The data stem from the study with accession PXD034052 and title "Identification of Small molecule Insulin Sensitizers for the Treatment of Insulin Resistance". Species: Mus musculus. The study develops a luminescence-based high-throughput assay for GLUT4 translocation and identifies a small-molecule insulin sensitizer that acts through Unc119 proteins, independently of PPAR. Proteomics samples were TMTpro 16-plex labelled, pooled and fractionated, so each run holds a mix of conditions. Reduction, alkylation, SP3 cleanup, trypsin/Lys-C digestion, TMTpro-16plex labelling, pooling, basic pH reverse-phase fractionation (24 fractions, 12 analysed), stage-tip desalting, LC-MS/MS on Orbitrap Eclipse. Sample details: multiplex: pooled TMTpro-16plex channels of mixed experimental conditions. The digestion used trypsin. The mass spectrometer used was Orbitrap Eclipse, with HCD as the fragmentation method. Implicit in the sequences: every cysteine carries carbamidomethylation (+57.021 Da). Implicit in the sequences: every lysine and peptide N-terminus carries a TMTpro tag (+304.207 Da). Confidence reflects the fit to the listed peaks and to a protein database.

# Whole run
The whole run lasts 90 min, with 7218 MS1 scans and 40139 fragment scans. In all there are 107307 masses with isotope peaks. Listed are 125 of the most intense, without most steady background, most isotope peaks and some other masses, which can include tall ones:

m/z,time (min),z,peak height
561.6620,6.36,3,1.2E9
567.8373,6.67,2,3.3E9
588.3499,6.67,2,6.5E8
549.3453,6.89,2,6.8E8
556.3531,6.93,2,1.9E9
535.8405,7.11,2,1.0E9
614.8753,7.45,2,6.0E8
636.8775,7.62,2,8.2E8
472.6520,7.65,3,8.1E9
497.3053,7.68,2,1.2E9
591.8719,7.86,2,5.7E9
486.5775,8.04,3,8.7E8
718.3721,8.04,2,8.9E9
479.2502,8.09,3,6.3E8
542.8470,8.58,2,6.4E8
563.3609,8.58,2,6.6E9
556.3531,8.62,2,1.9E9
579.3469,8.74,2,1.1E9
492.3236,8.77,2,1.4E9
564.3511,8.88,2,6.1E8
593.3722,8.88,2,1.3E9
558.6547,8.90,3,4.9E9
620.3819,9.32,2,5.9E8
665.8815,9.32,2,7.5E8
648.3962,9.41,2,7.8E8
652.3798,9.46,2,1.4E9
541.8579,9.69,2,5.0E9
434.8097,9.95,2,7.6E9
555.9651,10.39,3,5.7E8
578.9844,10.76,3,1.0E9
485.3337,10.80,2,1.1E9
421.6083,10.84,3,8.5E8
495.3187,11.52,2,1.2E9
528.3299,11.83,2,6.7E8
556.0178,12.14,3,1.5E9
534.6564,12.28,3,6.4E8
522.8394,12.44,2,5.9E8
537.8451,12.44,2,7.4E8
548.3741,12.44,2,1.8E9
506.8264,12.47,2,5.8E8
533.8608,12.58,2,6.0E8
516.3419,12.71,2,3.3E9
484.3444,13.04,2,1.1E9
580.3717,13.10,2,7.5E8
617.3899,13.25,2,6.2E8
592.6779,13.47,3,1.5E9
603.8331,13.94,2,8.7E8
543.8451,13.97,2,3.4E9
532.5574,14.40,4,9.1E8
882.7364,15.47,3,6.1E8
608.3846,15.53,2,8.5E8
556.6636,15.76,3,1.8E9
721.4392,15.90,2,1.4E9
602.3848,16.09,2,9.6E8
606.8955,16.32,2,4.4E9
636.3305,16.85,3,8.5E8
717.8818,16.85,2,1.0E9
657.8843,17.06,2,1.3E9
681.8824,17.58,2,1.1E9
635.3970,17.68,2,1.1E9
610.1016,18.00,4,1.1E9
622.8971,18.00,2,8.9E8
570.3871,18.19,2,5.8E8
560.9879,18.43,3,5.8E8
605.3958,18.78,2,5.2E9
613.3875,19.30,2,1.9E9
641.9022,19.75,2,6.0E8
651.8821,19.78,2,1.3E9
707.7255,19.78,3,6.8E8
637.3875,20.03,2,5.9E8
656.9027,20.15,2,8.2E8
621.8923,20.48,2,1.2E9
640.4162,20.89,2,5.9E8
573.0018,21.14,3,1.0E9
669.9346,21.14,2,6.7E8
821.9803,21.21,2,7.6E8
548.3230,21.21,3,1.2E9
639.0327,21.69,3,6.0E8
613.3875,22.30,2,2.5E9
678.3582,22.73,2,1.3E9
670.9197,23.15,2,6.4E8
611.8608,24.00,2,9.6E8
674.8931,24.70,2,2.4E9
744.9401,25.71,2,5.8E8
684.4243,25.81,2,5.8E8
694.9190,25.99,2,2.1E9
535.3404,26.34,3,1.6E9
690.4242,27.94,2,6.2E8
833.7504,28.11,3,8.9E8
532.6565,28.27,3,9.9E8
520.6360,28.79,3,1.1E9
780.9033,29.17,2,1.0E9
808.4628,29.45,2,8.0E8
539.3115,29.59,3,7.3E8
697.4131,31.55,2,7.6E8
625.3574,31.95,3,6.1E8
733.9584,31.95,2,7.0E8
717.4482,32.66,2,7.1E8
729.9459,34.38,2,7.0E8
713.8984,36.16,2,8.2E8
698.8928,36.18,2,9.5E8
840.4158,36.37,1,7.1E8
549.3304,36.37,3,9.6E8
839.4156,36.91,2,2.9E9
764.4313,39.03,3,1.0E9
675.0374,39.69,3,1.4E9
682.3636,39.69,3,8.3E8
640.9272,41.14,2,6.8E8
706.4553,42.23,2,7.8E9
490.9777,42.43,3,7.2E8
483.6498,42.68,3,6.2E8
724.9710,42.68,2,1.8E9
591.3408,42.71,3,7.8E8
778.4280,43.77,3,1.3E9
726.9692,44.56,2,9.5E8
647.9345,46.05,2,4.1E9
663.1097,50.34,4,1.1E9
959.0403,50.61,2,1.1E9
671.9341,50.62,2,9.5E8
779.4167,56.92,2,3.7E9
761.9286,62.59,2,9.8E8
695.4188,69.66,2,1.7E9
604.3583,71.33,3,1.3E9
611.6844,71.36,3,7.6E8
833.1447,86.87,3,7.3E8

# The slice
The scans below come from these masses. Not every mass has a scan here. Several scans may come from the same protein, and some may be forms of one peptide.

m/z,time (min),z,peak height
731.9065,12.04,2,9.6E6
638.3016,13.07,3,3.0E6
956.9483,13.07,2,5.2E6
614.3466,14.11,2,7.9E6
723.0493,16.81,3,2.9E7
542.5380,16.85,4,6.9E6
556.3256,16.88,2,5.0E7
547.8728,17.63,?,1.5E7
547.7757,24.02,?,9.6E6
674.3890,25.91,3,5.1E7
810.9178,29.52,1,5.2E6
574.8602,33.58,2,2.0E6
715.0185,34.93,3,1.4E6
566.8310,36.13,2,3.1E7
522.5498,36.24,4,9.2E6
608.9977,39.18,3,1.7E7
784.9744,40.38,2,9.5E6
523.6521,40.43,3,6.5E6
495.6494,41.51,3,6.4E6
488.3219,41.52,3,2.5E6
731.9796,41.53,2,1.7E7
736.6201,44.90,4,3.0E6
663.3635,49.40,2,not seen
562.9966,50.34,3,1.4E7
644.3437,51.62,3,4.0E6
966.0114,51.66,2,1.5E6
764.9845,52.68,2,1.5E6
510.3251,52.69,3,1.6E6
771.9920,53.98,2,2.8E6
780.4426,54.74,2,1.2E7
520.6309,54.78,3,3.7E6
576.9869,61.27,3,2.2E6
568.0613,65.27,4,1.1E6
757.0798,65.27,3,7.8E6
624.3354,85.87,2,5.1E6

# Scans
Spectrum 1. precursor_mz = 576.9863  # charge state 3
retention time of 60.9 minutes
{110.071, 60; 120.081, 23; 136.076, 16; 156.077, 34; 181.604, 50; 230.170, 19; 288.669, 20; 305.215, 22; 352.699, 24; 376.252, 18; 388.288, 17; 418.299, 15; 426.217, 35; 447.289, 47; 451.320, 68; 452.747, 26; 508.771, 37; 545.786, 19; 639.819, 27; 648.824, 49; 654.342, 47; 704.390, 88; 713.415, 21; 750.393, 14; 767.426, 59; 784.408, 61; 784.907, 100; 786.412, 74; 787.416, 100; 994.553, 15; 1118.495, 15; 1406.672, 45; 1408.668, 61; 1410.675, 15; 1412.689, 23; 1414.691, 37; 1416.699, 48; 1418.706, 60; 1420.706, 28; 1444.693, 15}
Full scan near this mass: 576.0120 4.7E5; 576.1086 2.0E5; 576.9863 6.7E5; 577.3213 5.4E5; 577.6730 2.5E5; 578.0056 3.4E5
Putative IDs:
- DYALHWLVLGTH, probability 60%
- something else, probability 40%
From: Histone-binding protein RBBP7 (Rbbp7, Q60973), if the peptide is right
Peak labels: H immonium (110.071), Y immonium (136.076), y1 (156.077), whole tag (305.215), b5(2+) (452.747), b6(2+) (545.786), b3 (654.342), b4 (767.426)

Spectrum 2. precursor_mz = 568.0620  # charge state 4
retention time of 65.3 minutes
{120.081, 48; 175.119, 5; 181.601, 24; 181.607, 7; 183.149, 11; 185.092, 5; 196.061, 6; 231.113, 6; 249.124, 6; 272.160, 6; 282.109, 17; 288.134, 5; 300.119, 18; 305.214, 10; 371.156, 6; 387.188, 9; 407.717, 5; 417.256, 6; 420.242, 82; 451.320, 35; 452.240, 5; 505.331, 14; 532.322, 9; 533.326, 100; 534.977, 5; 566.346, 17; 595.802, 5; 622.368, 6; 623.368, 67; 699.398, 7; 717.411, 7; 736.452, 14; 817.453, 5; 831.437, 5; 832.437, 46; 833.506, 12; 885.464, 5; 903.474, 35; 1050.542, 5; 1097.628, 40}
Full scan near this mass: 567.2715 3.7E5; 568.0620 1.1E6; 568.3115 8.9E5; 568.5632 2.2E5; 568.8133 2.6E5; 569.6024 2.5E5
Putative IDs:
- DIPSDAFTGLDPLGDK, probability 99%
From: Disabled homolog 2 (Dab2, P98078)
Peak labels: F immonium (120.081), PS internal (185.092), FT-18 internal (231.113), FT internal (249.124), TGL internal (272.160), PSD-18 internal (282.109), PSD internal (300.119), whole tag (305.214), PSDA internal (371.156), TGLD internal (387.188), y5(2+) (417.256), b1 (420.242), y1 (451.320), a2 (505.331), b2 (533.326), y2 (566.346), y3 (623.368), b4-18 (699.398), b4 (717.411), y4 (736.452), b5 (832.437), y5 (833.506), b6-18 (885.464), b6 (903.474), b7 (1050.542)

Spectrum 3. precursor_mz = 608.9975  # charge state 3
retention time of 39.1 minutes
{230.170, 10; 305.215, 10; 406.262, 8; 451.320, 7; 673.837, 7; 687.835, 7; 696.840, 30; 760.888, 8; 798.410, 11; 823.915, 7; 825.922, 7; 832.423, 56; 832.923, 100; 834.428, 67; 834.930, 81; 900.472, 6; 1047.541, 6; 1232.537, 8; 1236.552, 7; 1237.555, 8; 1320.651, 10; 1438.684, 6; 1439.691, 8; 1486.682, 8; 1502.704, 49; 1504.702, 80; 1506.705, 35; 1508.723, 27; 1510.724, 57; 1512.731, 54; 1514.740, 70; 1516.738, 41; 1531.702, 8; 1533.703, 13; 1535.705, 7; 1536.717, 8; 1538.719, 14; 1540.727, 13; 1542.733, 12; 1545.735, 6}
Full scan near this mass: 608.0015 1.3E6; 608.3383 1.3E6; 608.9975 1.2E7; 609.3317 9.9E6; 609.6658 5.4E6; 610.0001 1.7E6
Putative IDs:
- TVSWFSPNEK plus a sodium ion in place of a proton (+21.982 Da), site not determined, probability 40%
- something else, probability 60%
From: Leukocyte surface antigen CD47 (Cd47, Q61735), if the peptide is right
Peak labels: whole tag (305.215), b1 (406.262), y1 (451.320), y5 (900.472), y6 (1047.541), y8 (1320.651)

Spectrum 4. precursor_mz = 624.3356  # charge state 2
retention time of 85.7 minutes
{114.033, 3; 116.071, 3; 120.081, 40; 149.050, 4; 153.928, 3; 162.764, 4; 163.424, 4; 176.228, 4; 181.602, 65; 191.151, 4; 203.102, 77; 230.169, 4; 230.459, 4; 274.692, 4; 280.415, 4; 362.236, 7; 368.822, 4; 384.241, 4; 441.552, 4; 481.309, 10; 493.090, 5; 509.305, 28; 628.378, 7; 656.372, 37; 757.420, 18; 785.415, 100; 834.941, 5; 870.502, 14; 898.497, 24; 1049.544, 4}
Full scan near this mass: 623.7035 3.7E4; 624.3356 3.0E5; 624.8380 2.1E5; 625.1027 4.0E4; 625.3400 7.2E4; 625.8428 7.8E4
Putative IDs:
- GFFELFPS, probability 98%
From: Aspartyl aminopeptidase (Dnpep, Q9Z2W0)
Peak labels: F immonium (120.081), y2 (203.102), b1 (362.236), a2 (481.309), b2 (509.305), a3 (628.378), b3 (656.372), a4 (757.420), b4 (785.415), a5 (870.502), b5 (898.497)

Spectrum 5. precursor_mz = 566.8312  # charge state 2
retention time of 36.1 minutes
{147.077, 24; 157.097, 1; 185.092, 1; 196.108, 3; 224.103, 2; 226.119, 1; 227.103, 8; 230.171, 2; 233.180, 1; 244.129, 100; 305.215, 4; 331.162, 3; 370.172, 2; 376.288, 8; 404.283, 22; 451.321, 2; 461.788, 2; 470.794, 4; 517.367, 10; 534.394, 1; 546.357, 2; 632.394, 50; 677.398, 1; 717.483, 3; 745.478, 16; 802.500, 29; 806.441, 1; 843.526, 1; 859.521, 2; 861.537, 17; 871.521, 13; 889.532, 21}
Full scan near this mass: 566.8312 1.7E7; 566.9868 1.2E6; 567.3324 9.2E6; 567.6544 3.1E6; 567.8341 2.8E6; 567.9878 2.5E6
Putative IDs:
- VLDLGSPQ, probability 99%
From: Aspartyl aminopeptidase (Dnpep, Q9Z2W0)
Peak labels: y1 (147.077), SP-28 internal (157.097), SP internal (185.092), y2-18 (226.119), y2-17 (227.103), y2 (244.129), whole tag (305.215), y3 (331.162), y4-18 (370.172), a1 (376.288), b1 (404.283), b2 (517.367), b3 (632.394), a4 (717.483), b4 (745.478), b5 (802.500), a6 (861.537), b6-18 (871.521), b6 (889.532)

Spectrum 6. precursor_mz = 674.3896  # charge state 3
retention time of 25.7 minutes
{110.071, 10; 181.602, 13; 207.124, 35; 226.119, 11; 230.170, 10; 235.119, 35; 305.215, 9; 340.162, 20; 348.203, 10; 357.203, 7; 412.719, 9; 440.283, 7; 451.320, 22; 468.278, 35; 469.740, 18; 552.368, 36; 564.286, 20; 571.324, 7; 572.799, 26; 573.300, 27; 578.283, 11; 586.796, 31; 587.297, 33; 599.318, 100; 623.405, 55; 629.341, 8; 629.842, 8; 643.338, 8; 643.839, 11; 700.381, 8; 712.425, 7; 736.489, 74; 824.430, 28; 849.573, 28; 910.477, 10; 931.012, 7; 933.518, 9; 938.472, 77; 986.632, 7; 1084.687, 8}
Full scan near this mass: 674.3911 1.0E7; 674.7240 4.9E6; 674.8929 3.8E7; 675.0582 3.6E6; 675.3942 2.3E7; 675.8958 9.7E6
Putative IDs:
- YMPQNPHIIATK, probability 99%
From: Histone-binding protein RBBP7 (Rbbp7, Q60973)
Peak labels: H immonium (110.071), PH-28 internal (207.124), PQ internal (226.119), PH internal (235.119), whole tag (305.215), PQN internal (340.162), PHI internal (348.203), a1 (440.283), y1 (451.320), b1 (468.278), y2 (552.368), a2 (571.324), b7-17(2+) (578.283), b7(2+) (586.796), b7(2+) 13C (587.297), b2 (599.318), y3 (623.405), b8(2+) (643.338), b8(2+) 13C (643.839), y4 (736.489), b4 (824.430), y5 (849.573), a5 (910.477), b5 (938.472), y6 (986.632)

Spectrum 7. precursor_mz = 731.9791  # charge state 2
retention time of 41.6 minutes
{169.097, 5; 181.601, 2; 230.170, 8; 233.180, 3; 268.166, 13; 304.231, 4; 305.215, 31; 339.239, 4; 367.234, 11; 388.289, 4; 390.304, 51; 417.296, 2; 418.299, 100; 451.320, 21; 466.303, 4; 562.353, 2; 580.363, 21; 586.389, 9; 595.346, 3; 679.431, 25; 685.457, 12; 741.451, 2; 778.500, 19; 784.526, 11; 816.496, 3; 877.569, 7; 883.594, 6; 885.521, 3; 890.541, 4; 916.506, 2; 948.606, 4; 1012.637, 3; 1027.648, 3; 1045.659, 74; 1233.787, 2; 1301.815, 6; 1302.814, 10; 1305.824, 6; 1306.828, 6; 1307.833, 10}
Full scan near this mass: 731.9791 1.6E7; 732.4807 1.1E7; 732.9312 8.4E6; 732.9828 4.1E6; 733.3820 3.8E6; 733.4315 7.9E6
Putative IDs:
- IPAVVVEK, probability 99%
From: Cytoplasmic dynein 1 light intermediate chain 1 (Dync1li1, Q8R1Q8)
Peak labels: PA internal (169.097), PAV internal (268.166), whole tag (305.215), PAVV internal (367.234), a1 (390.304), b1 (418.299), y1 (451.320), PAVVV internal (466.303), y2-18 (562.353), y2 (580.363), b3 (586.389), PAVVVE internal (595.346), y3 (679.431), b4 (685.457), y4 (778.500), b5 (784.526), y5 (877.569), b6 (883.594), y6 (948.606), b7 (1012.637), y7-18 (1027.648), y7 (1045.659)

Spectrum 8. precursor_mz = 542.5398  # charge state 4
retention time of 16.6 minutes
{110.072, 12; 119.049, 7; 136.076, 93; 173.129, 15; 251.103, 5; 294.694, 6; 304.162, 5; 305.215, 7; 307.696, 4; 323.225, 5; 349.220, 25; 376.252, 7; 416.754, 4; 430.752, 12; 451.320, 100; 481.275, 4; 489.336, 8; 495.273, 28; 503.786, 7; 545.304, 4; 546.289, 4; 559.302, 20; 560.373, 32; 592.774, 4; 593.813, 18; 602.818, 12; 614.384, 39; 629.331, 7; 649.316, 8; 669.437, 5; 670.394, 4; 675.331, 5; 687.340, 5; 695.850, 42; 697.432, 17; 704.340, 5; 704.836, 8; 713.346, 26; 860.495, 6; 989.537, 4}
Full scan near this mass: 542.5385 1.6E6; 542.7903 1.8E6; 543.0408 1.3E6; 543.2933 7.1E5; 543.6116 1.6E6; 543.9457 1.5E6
Putative IDs:
- AIAHYEQSADYYK, probability 99%
From: Alpha-soluble NSF attachment protein (Napa, Q9DB05) (or a close relative)
Peak labels: H immonium (110.072), Y immonium (136.076), whole tag (305.215), y2(2+) (307.696), b4(2+) (349.220), b1 (376.252), b5(2+) (430.752), y1 (451.320), b2 (489.336), b6(2+) (495.273), b7(2+) (559.302), b3 (560.373), b8-18(2+) (593.813), b8(2+) (602.818), y2 (614.384), b9-18(2+) (629.331), a4 (669.437), b10-17(2+) (687.340), b10(2+) (695.850), b4 (697.432), b5 (860.495), b6 (989.537)

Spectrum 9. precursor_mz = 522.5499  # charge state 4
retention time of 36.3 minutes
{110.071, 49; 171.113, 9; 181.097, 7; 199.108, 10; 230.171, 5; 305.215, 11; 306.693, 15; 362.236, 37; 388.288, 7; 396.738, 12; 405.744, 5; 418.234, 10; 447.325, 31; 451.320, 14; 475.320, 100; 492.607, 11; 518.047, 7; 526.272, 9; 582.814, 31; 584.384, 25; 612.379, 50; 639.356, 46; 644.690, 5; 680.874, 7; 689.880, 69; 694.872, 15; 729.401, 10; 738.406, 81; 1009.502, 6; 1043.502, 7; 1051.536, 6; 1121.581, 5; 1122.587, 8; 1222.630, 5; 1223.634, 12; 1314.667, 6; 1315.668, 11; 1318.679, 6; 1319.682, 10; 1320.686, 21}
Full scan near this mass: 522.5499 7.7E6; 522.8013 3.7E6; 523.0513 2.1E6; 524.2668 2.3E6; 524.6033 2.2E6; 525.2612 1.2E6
Putative IDs:
- GIHPTIISESFQK + a sodium ion in place of a proton (+21.982 Da) (site open), probability 90%
From: T-complex protein 1 subunit delta (Cct4, P80315)
Peak labels: H immonium (110.071), PT-28 internal (171.113), PT-18 internal (181.097), PT internal (199.108), whole tag (305.215), b3(2+) (306.693), b1 (362.236), b5-18(2+) (396.738), b5(2+) (405.744), a2 (447.325), y1 (451.320), b2 (475.320), p-18(4+) (518.047), y6(2+) (526.272), y7(2+) (582.814), a3 (584.384), b3 (612.379), y8(2+) (639.356), y9-18(2+) (680.874), y9(2+) (689.880), y10-18(2+) (729.401), y10(2+) (738.406), y6 (1051.536)

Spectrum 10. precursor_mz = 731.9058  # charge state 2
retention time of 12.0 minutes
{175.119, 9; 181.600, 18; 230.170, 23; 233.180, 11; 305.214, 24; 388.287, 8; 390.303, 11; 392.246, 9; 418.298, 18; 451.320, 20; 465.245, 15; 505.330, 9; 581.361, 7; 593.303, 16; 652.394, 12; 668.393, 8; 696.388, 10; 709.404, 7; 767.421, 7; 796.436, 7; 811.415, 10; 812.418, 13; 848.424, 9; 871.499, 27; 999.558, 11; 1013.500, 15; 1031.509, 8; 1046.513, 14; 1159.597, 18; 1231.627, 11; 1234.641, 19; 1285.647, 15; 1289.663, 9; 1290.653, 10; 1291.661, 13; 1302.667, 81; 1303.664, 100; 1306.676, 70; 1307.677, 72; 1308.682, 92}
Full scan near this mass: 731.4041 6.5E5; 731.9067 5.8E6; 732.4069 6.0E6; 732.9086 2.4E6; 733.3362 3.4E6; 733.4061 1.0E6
Putative IDs:
- LYDDSNK, probability 70%
- something else, probability 30%
From: Vasodilator-stimulated phosphoprotein (Vasp, P70460), if the peptide is right
Peak labels: whole tag (305.214), a1 (390.303), b1 (418.298), y1 (451.320), b2 (581.361), y3 (652.394), a3 (668.393), b3 (696.388), y4 (767.421), b4 (811.415)

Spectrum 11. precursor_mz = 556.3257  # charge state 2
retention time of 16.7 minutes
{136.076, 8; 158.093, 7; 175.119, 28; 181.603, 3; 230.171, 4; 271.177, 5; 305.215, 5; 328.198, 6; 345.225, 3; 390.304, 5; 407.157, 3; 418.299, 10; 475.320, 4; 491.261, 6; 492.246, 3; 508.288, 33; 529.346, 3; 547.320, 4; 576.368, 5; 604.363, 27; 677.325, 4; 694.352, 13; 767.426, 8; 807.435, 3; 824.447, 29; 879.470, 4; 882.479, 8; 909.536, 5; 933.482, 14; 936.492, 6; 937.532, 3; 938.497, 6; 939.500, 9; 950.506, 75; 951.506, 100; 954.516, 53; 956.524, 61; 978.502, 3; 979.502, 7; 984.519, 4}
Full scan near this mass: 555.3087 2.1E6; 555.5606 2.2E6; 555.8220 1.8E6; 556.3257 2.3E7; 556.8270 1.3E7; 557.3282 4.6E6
Putative IDs:
- IGEYGLR, probability 99%
From: Small ribosomal subunit protein uS4 (Rps9, Q6ZWN5)
Peak labels: Y immonium (136.076), y1-17 (158.093), y1 (175.119), y2-17 (271.177), whole tag (305.215), y3-17 (328.198), y3 (345.225), a1 (390.304), GEYG internal (407.157), b1 (418.299), b2 (475.320), y4-17 (491.261), y4 (508.288), p-18(2+) (547.320), a3 (576.368), b3 (604.363), y6-17 (677.325), y6 (694.352), b4 (767.426), b5 (824.447), a6 (909.536), b6 (937.532)

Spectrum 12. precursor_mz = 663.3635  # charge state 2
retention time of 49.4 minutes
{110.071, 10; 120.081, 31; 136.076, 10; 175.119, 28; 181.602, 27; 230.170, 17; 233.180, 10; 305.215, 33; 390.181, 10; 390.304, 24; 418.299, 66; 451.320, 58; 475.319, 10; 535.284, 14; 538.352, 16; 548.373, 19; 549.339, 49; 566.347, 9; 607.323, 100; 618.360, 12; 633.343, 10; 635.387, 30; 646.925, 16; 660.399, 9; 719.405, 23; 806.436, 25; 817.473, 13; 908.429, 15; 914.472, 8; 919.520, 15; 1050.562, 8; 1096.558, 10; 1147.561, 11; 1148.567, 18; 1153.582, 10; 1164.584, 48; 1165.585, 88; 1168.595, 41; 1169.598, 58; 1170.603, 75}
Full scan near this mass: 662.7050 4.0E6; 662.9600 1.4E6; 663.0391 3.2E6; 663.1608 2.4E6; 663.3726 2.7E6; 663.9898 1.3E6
Putative IDs:
- LWDSIMTR, probability 99%
From: Spliceosome associated factor 3, U4/U6 recycling protein (Sart3, Q9JLI8)
Peak labels: y1 (175.119), whole tag (305.215), y3-17 (390.181), a1 (390.304), b1 (418.299), y5 (607.323), b3 (719.405), b4 (806.436), y7 (908.429), b5 (919.520), b6 (1050.562)

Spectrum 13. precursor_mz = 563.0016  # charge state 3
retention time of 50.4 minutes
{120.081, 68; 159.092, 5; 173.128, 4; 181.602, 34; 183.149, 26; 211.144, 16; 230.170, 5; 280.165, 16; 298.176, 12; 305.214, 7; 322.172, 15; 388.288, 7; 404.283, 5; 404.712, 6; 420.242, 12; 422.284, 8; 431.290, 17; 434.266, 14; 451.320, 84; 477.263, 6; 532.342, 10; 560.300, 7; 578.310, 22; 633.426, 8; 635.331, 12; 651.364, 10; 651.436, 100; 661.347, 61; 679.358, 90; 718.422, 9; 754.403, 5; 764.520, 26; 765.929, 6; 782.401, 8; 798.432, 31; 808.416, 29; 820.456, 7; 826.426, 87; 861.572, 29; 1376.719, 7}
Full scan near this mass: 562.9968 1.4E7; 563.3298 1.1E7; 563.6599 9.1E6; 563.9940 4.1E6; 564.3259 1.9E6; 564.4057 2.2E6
Putative IDs:
- DGTTFPLSLK, probability 99%
From: PAS domain-containing serine/threonine-protein kinase (Pask, Q8CEE6)
Peak labels: F immonium (120.081), PL-28 internal (183.149), PL internal (211.144), PLS-18 internal (280.165), PLS internal (298.176), whole tag (305.214), b1 (420.242), y5-18(2+) (422.284), y5(2+) (431.290), y1 (451.320), b2 (477.263), b3-18 (560.300), b3 (578.310), y3-18 (633.426), a4 (651.364), y3 (651.436), b4-18 (661.347), b4 (679.358), y4 (764.520), a5 (798.432), b5-18 (808.416), b5 (826.426), y5 (861.572)

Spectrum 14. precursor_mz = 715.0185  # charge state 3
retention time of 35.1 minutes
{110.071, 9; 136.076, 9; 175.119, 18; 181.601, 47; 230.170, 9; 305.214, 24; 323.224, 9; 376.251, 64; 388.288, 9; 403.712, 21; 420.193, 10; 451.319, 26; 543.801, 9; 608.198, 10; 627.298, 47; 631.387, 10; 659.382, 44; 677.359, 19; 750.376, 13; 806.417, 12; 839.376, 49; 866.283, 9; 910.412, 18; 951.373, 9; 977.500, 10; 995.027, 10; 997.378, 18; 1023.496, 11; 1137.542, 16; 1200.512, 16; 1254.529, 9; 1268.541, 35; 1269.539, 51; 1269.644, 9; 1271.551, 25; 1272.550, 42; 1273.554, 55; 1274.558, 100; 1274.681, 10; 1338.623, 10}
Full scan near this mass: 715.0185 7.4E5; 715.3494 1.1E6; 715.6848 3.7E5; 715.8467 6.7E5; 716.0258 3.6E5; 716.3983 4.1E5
Putative IDs:
- APWM[Oxidation]AENLAPDHWER, probability 99%
From: Major histocompatibility complex class I-related protein 1 (Mr1, Q8HWB0)
Peak labels: H immonium (110.071), y1 (175.119), whole tag (305.214), b1 (376.251), y6(2+) (420.193), y4 (627.298), a3 (631.387), b3 (659.382), b4 (806.417), y6 (839.376), y7 (910.412), y8 (1023.496), y9 (1137.542)

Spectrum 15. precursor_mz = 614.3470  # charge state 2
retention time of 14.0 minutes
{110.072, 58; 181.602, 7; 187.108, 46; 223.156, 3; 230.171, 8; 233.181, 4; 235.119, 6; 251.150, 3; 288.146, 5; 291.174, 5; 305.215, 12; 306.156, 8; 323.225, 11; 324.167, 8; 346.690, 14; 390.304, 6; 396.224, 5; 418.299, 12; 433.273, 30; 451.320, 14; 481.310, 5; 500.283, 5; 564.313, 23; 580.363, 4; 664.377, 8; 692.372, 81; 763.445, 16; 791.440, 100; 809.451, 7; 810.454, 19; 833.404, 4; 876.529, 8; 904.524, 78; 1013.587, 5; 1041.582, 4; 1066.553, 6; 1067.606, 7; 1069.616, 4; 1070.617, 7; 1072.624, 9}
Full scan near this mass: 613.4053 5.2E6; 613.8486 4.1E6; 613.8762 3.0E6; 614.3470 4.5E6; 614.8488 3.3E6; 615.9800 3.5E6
Putative IDs:
- QMQVLHPA, probability 99%
From: T-complex protein 1 subunit delta (Cct4, P80315)
Peak labels: H immonium (110.072), y2 (187.108), LH-28 internal (223.156), HP internal (235.119), LH internal (251.150), whole tag (305.215), y3-18 (306.156), y3 (324.167), b1 (433.273), b2 (564.313), y6 (664.377), b3 (692.372), a4 (763.445), b4 (791.440), a5 (876.529), b5 (904.524), a6 (1013.587), b6 (1041.582)

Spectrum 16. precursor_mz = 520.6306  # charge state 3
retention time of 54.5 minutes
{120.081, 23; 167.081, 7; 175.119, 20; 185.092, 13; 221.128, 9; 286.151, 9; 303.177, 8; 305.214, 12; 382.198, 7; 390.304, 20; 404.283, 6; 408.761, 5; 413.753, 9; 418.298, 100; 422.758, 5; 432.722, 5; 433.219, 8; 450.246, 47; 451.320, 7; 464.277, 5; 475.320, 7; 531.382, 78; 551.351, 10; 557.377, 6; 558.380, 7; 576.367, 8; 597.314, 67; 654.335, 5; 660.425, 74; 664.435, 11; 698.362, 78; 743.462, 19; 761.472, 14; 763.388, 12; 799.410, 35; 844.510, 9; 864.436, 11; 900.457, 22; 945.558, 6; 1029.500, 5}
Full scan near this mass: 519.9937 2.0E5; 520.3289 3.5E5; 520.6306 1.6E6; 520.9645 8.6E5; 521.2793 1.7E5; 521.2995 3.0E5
Putative IDs:
- ILETTTFFQR, probability 99%
From: UDP-glucose:glycoprotein glucosyltransferase 1 (Uggt1, Q6P5E4)
Peak labels: F immonium (120.081), y1 (175.119), y2-17 (286.151), y2 (303.177), whole tag (305.214), a1 (390.304), b1 (418.298), y3-17 (433.219), y3 (450.246), b2 (531.382), y4 (597.314), b3 (660.425), y5 (698.362), b4-18 (743.462), b4 (761.472), y6 (799.410), b5-18 (844.510), y7 (900.457), b6-18 (945.558), y8 (1029.500)

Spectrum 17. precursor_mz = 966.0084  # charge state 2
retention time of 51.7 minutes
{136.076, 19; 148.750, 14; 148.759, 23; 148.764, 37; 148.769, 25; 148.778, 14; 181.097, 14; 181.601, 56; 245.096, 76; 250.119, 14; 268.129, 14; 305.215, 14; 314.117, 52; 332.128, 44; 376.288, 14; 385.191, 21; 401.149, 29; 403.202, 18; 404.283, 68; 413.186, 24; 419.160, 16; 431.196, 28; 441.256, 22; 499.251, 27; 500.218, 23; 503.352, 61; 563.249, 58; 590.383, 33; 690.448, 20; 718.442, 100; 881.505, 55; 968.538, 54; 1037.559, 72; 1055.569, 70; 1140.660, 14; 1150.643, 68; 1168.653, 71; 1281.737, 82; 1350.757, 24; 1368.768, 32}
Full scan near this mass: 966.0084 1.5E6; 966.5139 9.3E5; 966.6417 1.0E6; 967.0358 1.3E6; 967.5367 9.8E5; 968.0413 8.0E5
Putative IDs:
- VVSQYSSLLSPM[Oxidation]SVN, probability 95%
From: T-complex protein 1 subunit delta (Cct4, P80315)
Peak labels: Y immonium (136.076), PM[Oxidation] internal (245.096), whole tag (305.215), SPM[Oxidation]-18 internal (314.117), SPM[Oxidation] internal (332.128), a1 (376.288), b1 (404.283), SPM[Oxidation]S internal (419.160), PM[Oxidation]SV internal (431.196), y5-64 (499.251), b2 (503.352), y5 (563.249), b3 (590.383), a4 (690.448), b4 (718.442), b5 (881.505), b6 (968.538), b7-18 (1037.559), b7 (1055.569), a8 (1140.660), b8-18 (1150.643), b8 (1168.653), b9 (1281.737), b10-18 (1350.757), b10 (1368.768)

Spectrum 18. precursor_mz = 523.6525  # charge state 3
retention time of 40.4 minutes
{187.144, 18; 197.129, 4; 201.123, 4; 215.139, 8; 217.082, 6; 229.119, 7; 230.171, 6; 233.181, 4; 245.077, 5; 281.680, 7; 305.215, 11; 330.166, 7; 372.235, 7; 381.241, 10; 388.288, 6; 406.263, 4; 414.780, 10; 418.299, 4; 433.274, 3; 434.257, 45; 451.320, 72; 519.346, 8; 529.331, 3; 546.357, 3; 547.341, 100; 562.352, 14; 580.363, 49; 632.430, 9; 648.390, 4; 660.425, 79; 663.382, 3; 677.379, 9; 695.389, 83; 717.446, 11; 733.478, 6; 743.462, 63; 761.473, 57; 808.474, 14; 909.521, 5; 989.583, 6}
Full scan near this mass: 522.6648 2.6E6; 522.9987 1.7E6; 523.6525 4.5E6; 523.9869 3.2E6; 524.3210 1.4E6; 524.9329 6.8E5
Putative IDs:
- ELLTLDEK, probability 99%
From: Small ribosomal subunit protein uS4 (Rps9, Q6ZWN5)
Peak labels: LT-28 internal (187.144), LT-18 internal (197.129), LD-28 internal (201.123), LT internal (215.139), DE-28 internal (217.082), LD internal (229.119), DE internal (245.077), y2-18(2+) (281.680), whole tag (305.215), TLD internal (330.166), a1 (406.263), b1 (434.257), y1 (451.320), a2 (519.346), b2-18 (529.331), b2 (547.341), y2-18 (562.352), y2 (580.363), a3 (632.430), b3 (660.425), y3-18 (677.379), y3 (695.389), a4 (733.478), b4-18 (743.462), b4 (761.473), y4 (808.474), y5 (909.521), b6 (989.583)

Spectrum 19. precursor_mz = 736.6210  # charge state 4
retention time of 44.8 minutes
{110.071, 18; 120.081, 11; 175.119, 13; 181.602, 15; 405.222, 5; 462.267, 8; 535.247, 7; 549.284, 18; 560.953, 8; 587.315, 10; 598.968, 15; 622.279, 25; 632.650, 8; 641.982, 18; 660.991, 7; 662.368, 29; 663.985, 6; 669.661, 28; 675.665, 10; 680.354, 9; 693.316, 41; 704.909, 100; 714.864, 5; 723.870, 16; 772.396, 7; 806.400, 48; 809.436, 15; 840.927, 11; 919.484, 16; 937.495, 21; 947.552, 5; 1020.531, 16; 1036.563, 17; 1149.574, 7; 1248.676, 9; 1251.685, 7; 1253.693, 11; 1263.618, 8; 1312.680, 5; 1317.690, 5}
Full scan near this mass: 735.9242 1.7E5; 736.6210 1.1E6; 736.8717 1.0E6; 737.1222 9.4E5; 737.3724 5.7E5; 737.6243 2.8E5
Putative IDs:
- DEIFQVHWSPHNETILASSGTDR, probability 99%
From: Histone-binding protein RBBP7 (Rbbp7, Q60973)
Peak labels: H immonium (110.071), F immonium (120.081), y1 (175.119), y5 (535.247), b2 (549.284), b11(3+) (560.953), b7(2+) (587.315), b12(3+) (598.968), y6 (622.279), b13(3+) (641.982), b3 (662.368), y18(3+) (669.661), b14(3+) (675.665), b8(2+) (680.354), y7 (693.316), b9-18(2+) (714.864), b9(2+) (723.870), b10(2+) (772.396), y8 (806.400), b4 (809.436), b11(2+) (840.927), y9 (919.484), b5 (937.495), y10 (1020.531), b6 (1036.563), y11 (1149.574), y12 (1263.618)

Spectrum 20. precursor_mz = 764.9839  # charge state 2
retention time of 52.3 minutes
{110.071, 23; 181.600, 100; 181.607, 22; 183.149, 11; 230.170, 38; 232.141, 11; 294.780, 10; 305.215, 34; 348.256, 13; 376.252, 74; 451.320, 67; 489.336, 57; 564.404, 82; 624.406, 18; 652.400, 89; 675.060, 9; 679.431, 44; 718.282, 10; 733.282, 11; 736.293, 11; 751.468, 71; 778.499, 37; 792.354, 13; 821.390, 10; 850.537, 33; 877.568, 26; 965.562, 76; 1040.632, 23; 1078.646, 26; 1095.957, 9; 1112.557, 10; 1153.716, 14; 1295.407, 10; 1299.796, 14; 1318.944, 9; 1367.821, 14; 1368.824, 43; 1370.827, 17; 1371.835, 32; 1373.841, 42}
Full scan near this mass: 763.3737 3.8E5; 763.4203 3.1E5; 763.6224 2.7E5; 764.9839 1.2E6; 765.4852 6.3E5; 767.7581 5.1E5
Putative IDs:
- ALYVVDLK, probability 99%
From: UDP-glucose:glycoprotein glucosyltransferase 1 (Uggt1, Q6P5E4)
Peak labels: whole tag (305.215), a1 (348.256), b1 (376.252), y1 (451.320), b2 (489.336), y2 (564.404), a3 (624.406), b3 (652.400), y3 (679.431), b4 (751.468), y4 (778.499), b5 (850.537), y5 (877.568), b6 (965.562), y6 (1040.632), b7 (1078.646), y7 (1153.716)

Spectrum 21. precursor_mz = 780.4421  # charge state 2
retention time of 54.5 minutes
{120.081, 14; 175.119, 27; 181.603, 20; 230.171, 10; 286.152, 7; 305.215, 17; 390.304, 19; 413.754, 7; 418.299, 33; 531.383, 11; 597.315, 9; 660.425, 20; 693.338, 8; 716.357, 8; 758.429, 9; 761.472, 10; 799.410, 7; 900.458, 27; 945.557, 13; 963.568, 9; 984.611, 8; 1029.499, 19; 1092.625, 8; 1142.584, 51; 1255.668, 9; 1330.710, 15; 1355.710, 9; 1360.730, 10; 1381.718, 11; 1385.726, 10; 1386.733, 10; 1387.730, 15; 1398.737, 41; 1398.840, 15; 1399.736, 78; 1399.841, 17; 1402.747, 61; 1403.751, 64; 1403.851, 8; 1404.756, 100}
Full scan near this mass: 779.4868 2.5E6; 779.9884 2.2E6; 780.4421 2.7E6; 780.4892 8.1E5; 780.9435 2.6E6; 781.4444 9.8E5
The same neutral mass as scan 16, in a different charge state and at about the same time. The peaks in common include scan 16's b2, b3, b4, y1, y4, y6, y7 and y8.
Putative IDs:
- ILETTTFFQR, probability 99%
From: UDP-glucose:glycoprotein glucosyltransferase 1 (Uggt1, Q6P5E4)
Peak labels: F immonium (120.081), y1 (175.119), y2-17 (286.152), whole tag (305.215), a1 (390.304), b1 (418.299), b2 (531.383), y4 (597.315), b3 (660.425), b4 (761.472), y6 (799.410), y7 (900.458), b6-18 (945.557), b6 (963.568), y8 (1029.499), b7-18 (1092.625), y9 (1142.584)

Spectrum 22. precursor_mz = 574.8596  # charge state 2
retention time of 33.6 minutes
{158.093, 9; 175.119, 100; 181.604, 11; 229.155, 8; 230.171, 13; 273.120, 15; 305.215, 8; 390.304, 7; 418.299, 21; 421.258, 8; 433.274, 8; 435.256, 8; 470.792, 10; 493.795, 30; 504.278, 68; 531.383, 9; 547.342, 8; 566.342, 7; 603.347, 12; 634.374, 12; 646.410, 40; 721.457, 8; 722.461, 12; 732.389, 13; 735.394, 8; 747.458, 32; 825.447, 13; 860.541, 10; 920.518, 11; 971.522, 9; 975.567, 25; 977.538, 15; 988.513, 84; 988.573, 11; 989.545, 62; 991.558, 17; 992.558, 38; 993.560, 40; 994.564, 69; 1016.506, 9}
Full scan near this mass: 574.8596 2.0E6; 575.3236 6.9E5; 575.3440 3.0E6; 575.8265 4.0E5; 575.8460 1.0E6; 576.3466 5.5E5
Putative IDs: no peptide assigned

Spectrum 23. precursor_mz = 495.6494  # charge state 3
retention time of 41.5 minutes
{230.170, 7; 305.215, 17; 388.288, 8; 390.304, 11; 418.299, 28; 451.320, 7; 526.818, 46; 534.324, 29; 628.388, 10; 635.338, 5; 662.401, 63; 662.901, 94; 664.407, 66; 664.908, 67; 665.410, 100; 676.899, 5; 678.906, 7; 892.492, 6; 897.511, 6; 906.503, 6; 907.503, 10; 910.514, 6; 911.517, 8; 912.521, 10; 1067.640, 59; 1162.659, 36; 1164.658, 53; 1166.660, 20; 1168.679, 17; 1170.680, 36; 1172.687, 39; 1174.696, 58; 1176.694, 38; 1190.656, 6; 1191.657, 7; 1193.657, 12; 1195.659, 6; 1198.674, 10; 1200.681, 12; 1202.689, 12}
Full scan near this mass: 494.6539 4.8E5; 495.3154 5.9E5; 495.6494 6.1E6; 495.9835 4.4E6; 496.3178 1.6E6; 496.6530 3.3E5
Putative IDs: no reliable match

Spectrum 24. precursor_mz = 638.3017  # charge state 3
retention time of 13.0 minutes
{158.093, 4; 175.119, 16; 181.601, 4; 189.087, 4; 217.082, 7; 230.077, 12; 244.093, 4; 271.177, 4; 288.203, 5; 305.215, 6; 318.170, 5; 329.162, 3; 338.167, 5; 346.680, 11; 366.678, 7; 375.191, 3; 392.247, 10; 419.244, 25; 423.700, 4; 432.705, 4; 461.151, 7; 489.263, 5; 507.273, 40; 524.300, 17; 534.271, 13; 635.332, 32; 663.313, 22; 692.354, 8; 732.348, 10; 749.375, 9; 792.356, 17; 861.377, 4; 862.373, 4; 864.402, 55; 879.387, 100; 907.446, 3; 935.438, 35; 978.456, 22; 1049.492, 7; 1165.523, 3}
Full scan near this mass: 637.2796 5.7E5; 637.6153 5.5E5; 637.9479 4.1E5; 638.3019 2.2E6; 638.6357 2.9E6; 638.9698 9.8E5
Putative IDs:
- SDQGGDAVSEEDMLR, probability 99%
From: Ataxin-3 (Atxn3, Q9CVD2)
Peak labels: y1-17 (158.093), y1 (175.119), SE-28 internal (189.087), SE internal (217.082), GGD internal (230.077), DQ internal (244.093), y2-17 (271.177), y2 (288.203), whole tag (305.215), b1 (392.247), y3 (419.244), SEED internal (461.151), b2-18 (489.263), b2 (507.273), y4 (534.271), b3 (635.332), y5 (663.313), b4 (692.354), b5-17 (732.348), b5 (749.375), y6 (792.356), y7-18 (861.377), y7-18 13C (862.373), b6 (864.402), y7 (879.387), a7 (907.446), b7 (935.438), y8 (978.456), y9 (1049.492)

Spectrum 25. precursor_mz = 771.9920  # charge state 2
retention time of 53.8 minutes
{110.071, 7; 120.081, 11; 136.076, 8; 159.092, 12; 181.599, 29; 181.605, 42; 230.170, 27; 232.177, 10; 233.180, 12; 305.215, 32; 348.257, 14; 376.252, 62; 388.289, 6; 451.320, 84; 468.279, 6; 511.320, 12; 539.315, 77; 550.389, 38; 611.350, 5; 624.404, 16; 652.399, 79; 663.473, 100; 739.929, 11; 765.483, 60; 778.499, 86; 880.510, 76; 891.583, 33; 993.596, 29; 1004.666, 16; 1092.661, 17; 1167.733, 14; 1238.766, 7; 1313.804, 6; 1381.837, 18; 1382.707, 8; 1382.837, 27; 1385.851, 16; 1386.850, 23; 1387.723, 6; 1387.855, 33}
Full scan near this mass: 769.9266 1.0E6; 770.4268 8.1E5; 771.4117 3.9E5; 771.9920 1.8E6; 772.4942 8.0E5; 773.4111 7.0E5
Putative IDs:
- AYILN[Deamidated]LVK, probability 99%
From: T-complex protein 1 subunit delta (Cct4, P80315)
Peak labels: Y immonium (136.076), whole tag (305.215), a1 (348.257), b1 (376.252), y1 (451.320), a2 (511.320), b2 (539.315), y2 (550.389), a3 (624.404), b3 (652.399), y3 (663.473), b4 (765.483), y4 (778.499), b5 (880.510), y5 (891.583), b6 (993.596), y6 (1004.666), b7 (1092.661), y7 (1167.733)

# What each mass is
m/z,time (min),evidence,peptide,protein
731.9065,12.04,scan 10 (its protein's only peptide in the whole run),LYDDSNK (uncertain),"Vasp, if the peptide is right (rests on one peptide)"
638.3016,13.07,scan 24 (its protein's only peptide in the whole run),SDQGGDAVSEEDMLR,Atxn3 (rests on one peptide)
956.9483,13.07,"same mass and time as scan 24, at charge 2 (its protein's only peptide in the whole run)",SDQGGDAVSEEDMLR,Atxn3 (rests on one peptide)
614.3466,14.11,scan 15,QMQVLHPA,Cct4
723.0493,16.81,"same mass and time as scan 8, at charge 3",AIAHYEQSADYYK,Napa (or a close relative)
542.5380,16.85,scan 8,AIAHYEQSADYYK,Napa (or a close relative)
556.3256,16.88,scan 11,IGEYGLR,Rps9
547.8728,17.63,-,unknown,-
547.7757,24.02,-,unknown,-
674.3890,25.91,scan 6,YMPQNPHIIATK,Rbbp7
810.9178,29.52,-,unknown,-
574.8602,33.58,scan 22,unknown,-
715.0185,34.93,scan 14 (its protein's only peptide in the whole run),APWM[Oxidation]AENLAPDHWER,Mr1 (rests on one peptide)
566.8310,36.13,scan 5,VLDLGSPQ,Dnpep
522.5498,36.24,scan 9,GIHPTIISESFQK + a sodium ion in place of a proton (+21.982 Da) (site open),Cct4
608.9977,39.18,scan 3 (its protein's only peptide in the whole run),"TVSWFSPNEK plus a sodium ion in place of a proton (+21.982 Da), site not determined (only a guess)","Cd47, if the peptide is right (rests on one peptide)"
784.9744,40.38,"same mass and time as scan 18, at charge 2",ELLTLDEK,Rps9
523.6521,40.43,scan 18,ELLTLDEK,Rps9
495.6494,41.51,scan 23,unknown,-
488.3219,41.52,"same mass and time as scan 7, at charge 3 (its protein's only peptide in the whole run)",IPAVVVEK,Dync1li1 (rests on one peptide)
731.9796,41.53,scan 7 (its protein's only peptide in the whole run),IPAVVVEK,Dync1li1 (rests on one peptide)
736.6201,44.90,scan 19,DEIFQVHWSPHNETILASSGTDR,Rbbp7
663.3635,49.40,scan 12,LWDSIMTR,Sart3
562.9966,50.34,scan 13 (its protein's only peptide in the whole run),DGTTFPLSLK,Pask (rests on one peptide)
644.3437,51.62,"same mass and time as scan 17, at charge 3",VVSQYSSLLSPM[Oxidation]SVN,Cct4
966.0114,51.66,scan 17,VVSQYSSLLSPM[Oxidation]SVN,Cct4
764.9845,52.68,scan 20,ALYVVDLK,Uggt1
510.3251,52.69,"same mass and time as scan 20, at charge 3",ALYVVDLK,Uggt1
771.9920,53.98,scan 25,AYILN[Deamidated]LVK,Cct4
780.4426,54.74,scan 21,ILETTTFFQR,Uggt1
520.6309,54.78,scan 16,ILETTTFFQR,Uggt1
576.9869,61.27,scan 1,DYALHWLVLGTH (uncertain),"Rbbp7, if the peptide is right"
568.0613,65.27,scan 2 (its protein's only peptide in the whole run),DIPSDAFTGLDPLGDK,Dab2 (rests on one peptide)
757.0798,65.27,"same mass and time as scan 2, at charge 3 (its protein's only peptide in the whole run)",DIPSDAFTGLDPLGDK,Dab2 (rests on one peptide)
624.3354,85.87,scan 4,GFFELFPS,Dnpep

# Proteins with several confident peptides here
- Scans 4 and 5: 2 peptides of Aspartyl aminopeptidase (Dnpep, Q9Z2W0). These scans cover residues 427-434 and 458-465 of its 473 residues.
- Scans 6 and 19: 2 peptides of Histone-binding protein RBBP7 (Rbbp7, Q60973). These scans cover residues 131-142 and 317-339 of its 425 residues. Scan 1 may belong here too.
- Scans 9, 15, 17 and 25: 4 peptides of T-complex protein 1 subunit delta (Cct4, P80315). These scans cover residues 80-87, 127-139, 175-189 and 281-288 of its 539 residues.
- Scans 11 and 18: 2 peptides of Small ribosomal subunit protein uS4 (Rps9, Q6ZWN5). These scans cover residues 32-38 and 59-66 of its 194 residues.
- Scans 16, 20 and 21: 2 peptides of UDP-glucose:glycoprotein glucosyltransferase 1 (Uggt1, Q6P5E4). These scans cover residues 659-668 and 1416-1423 of its 1551 residues.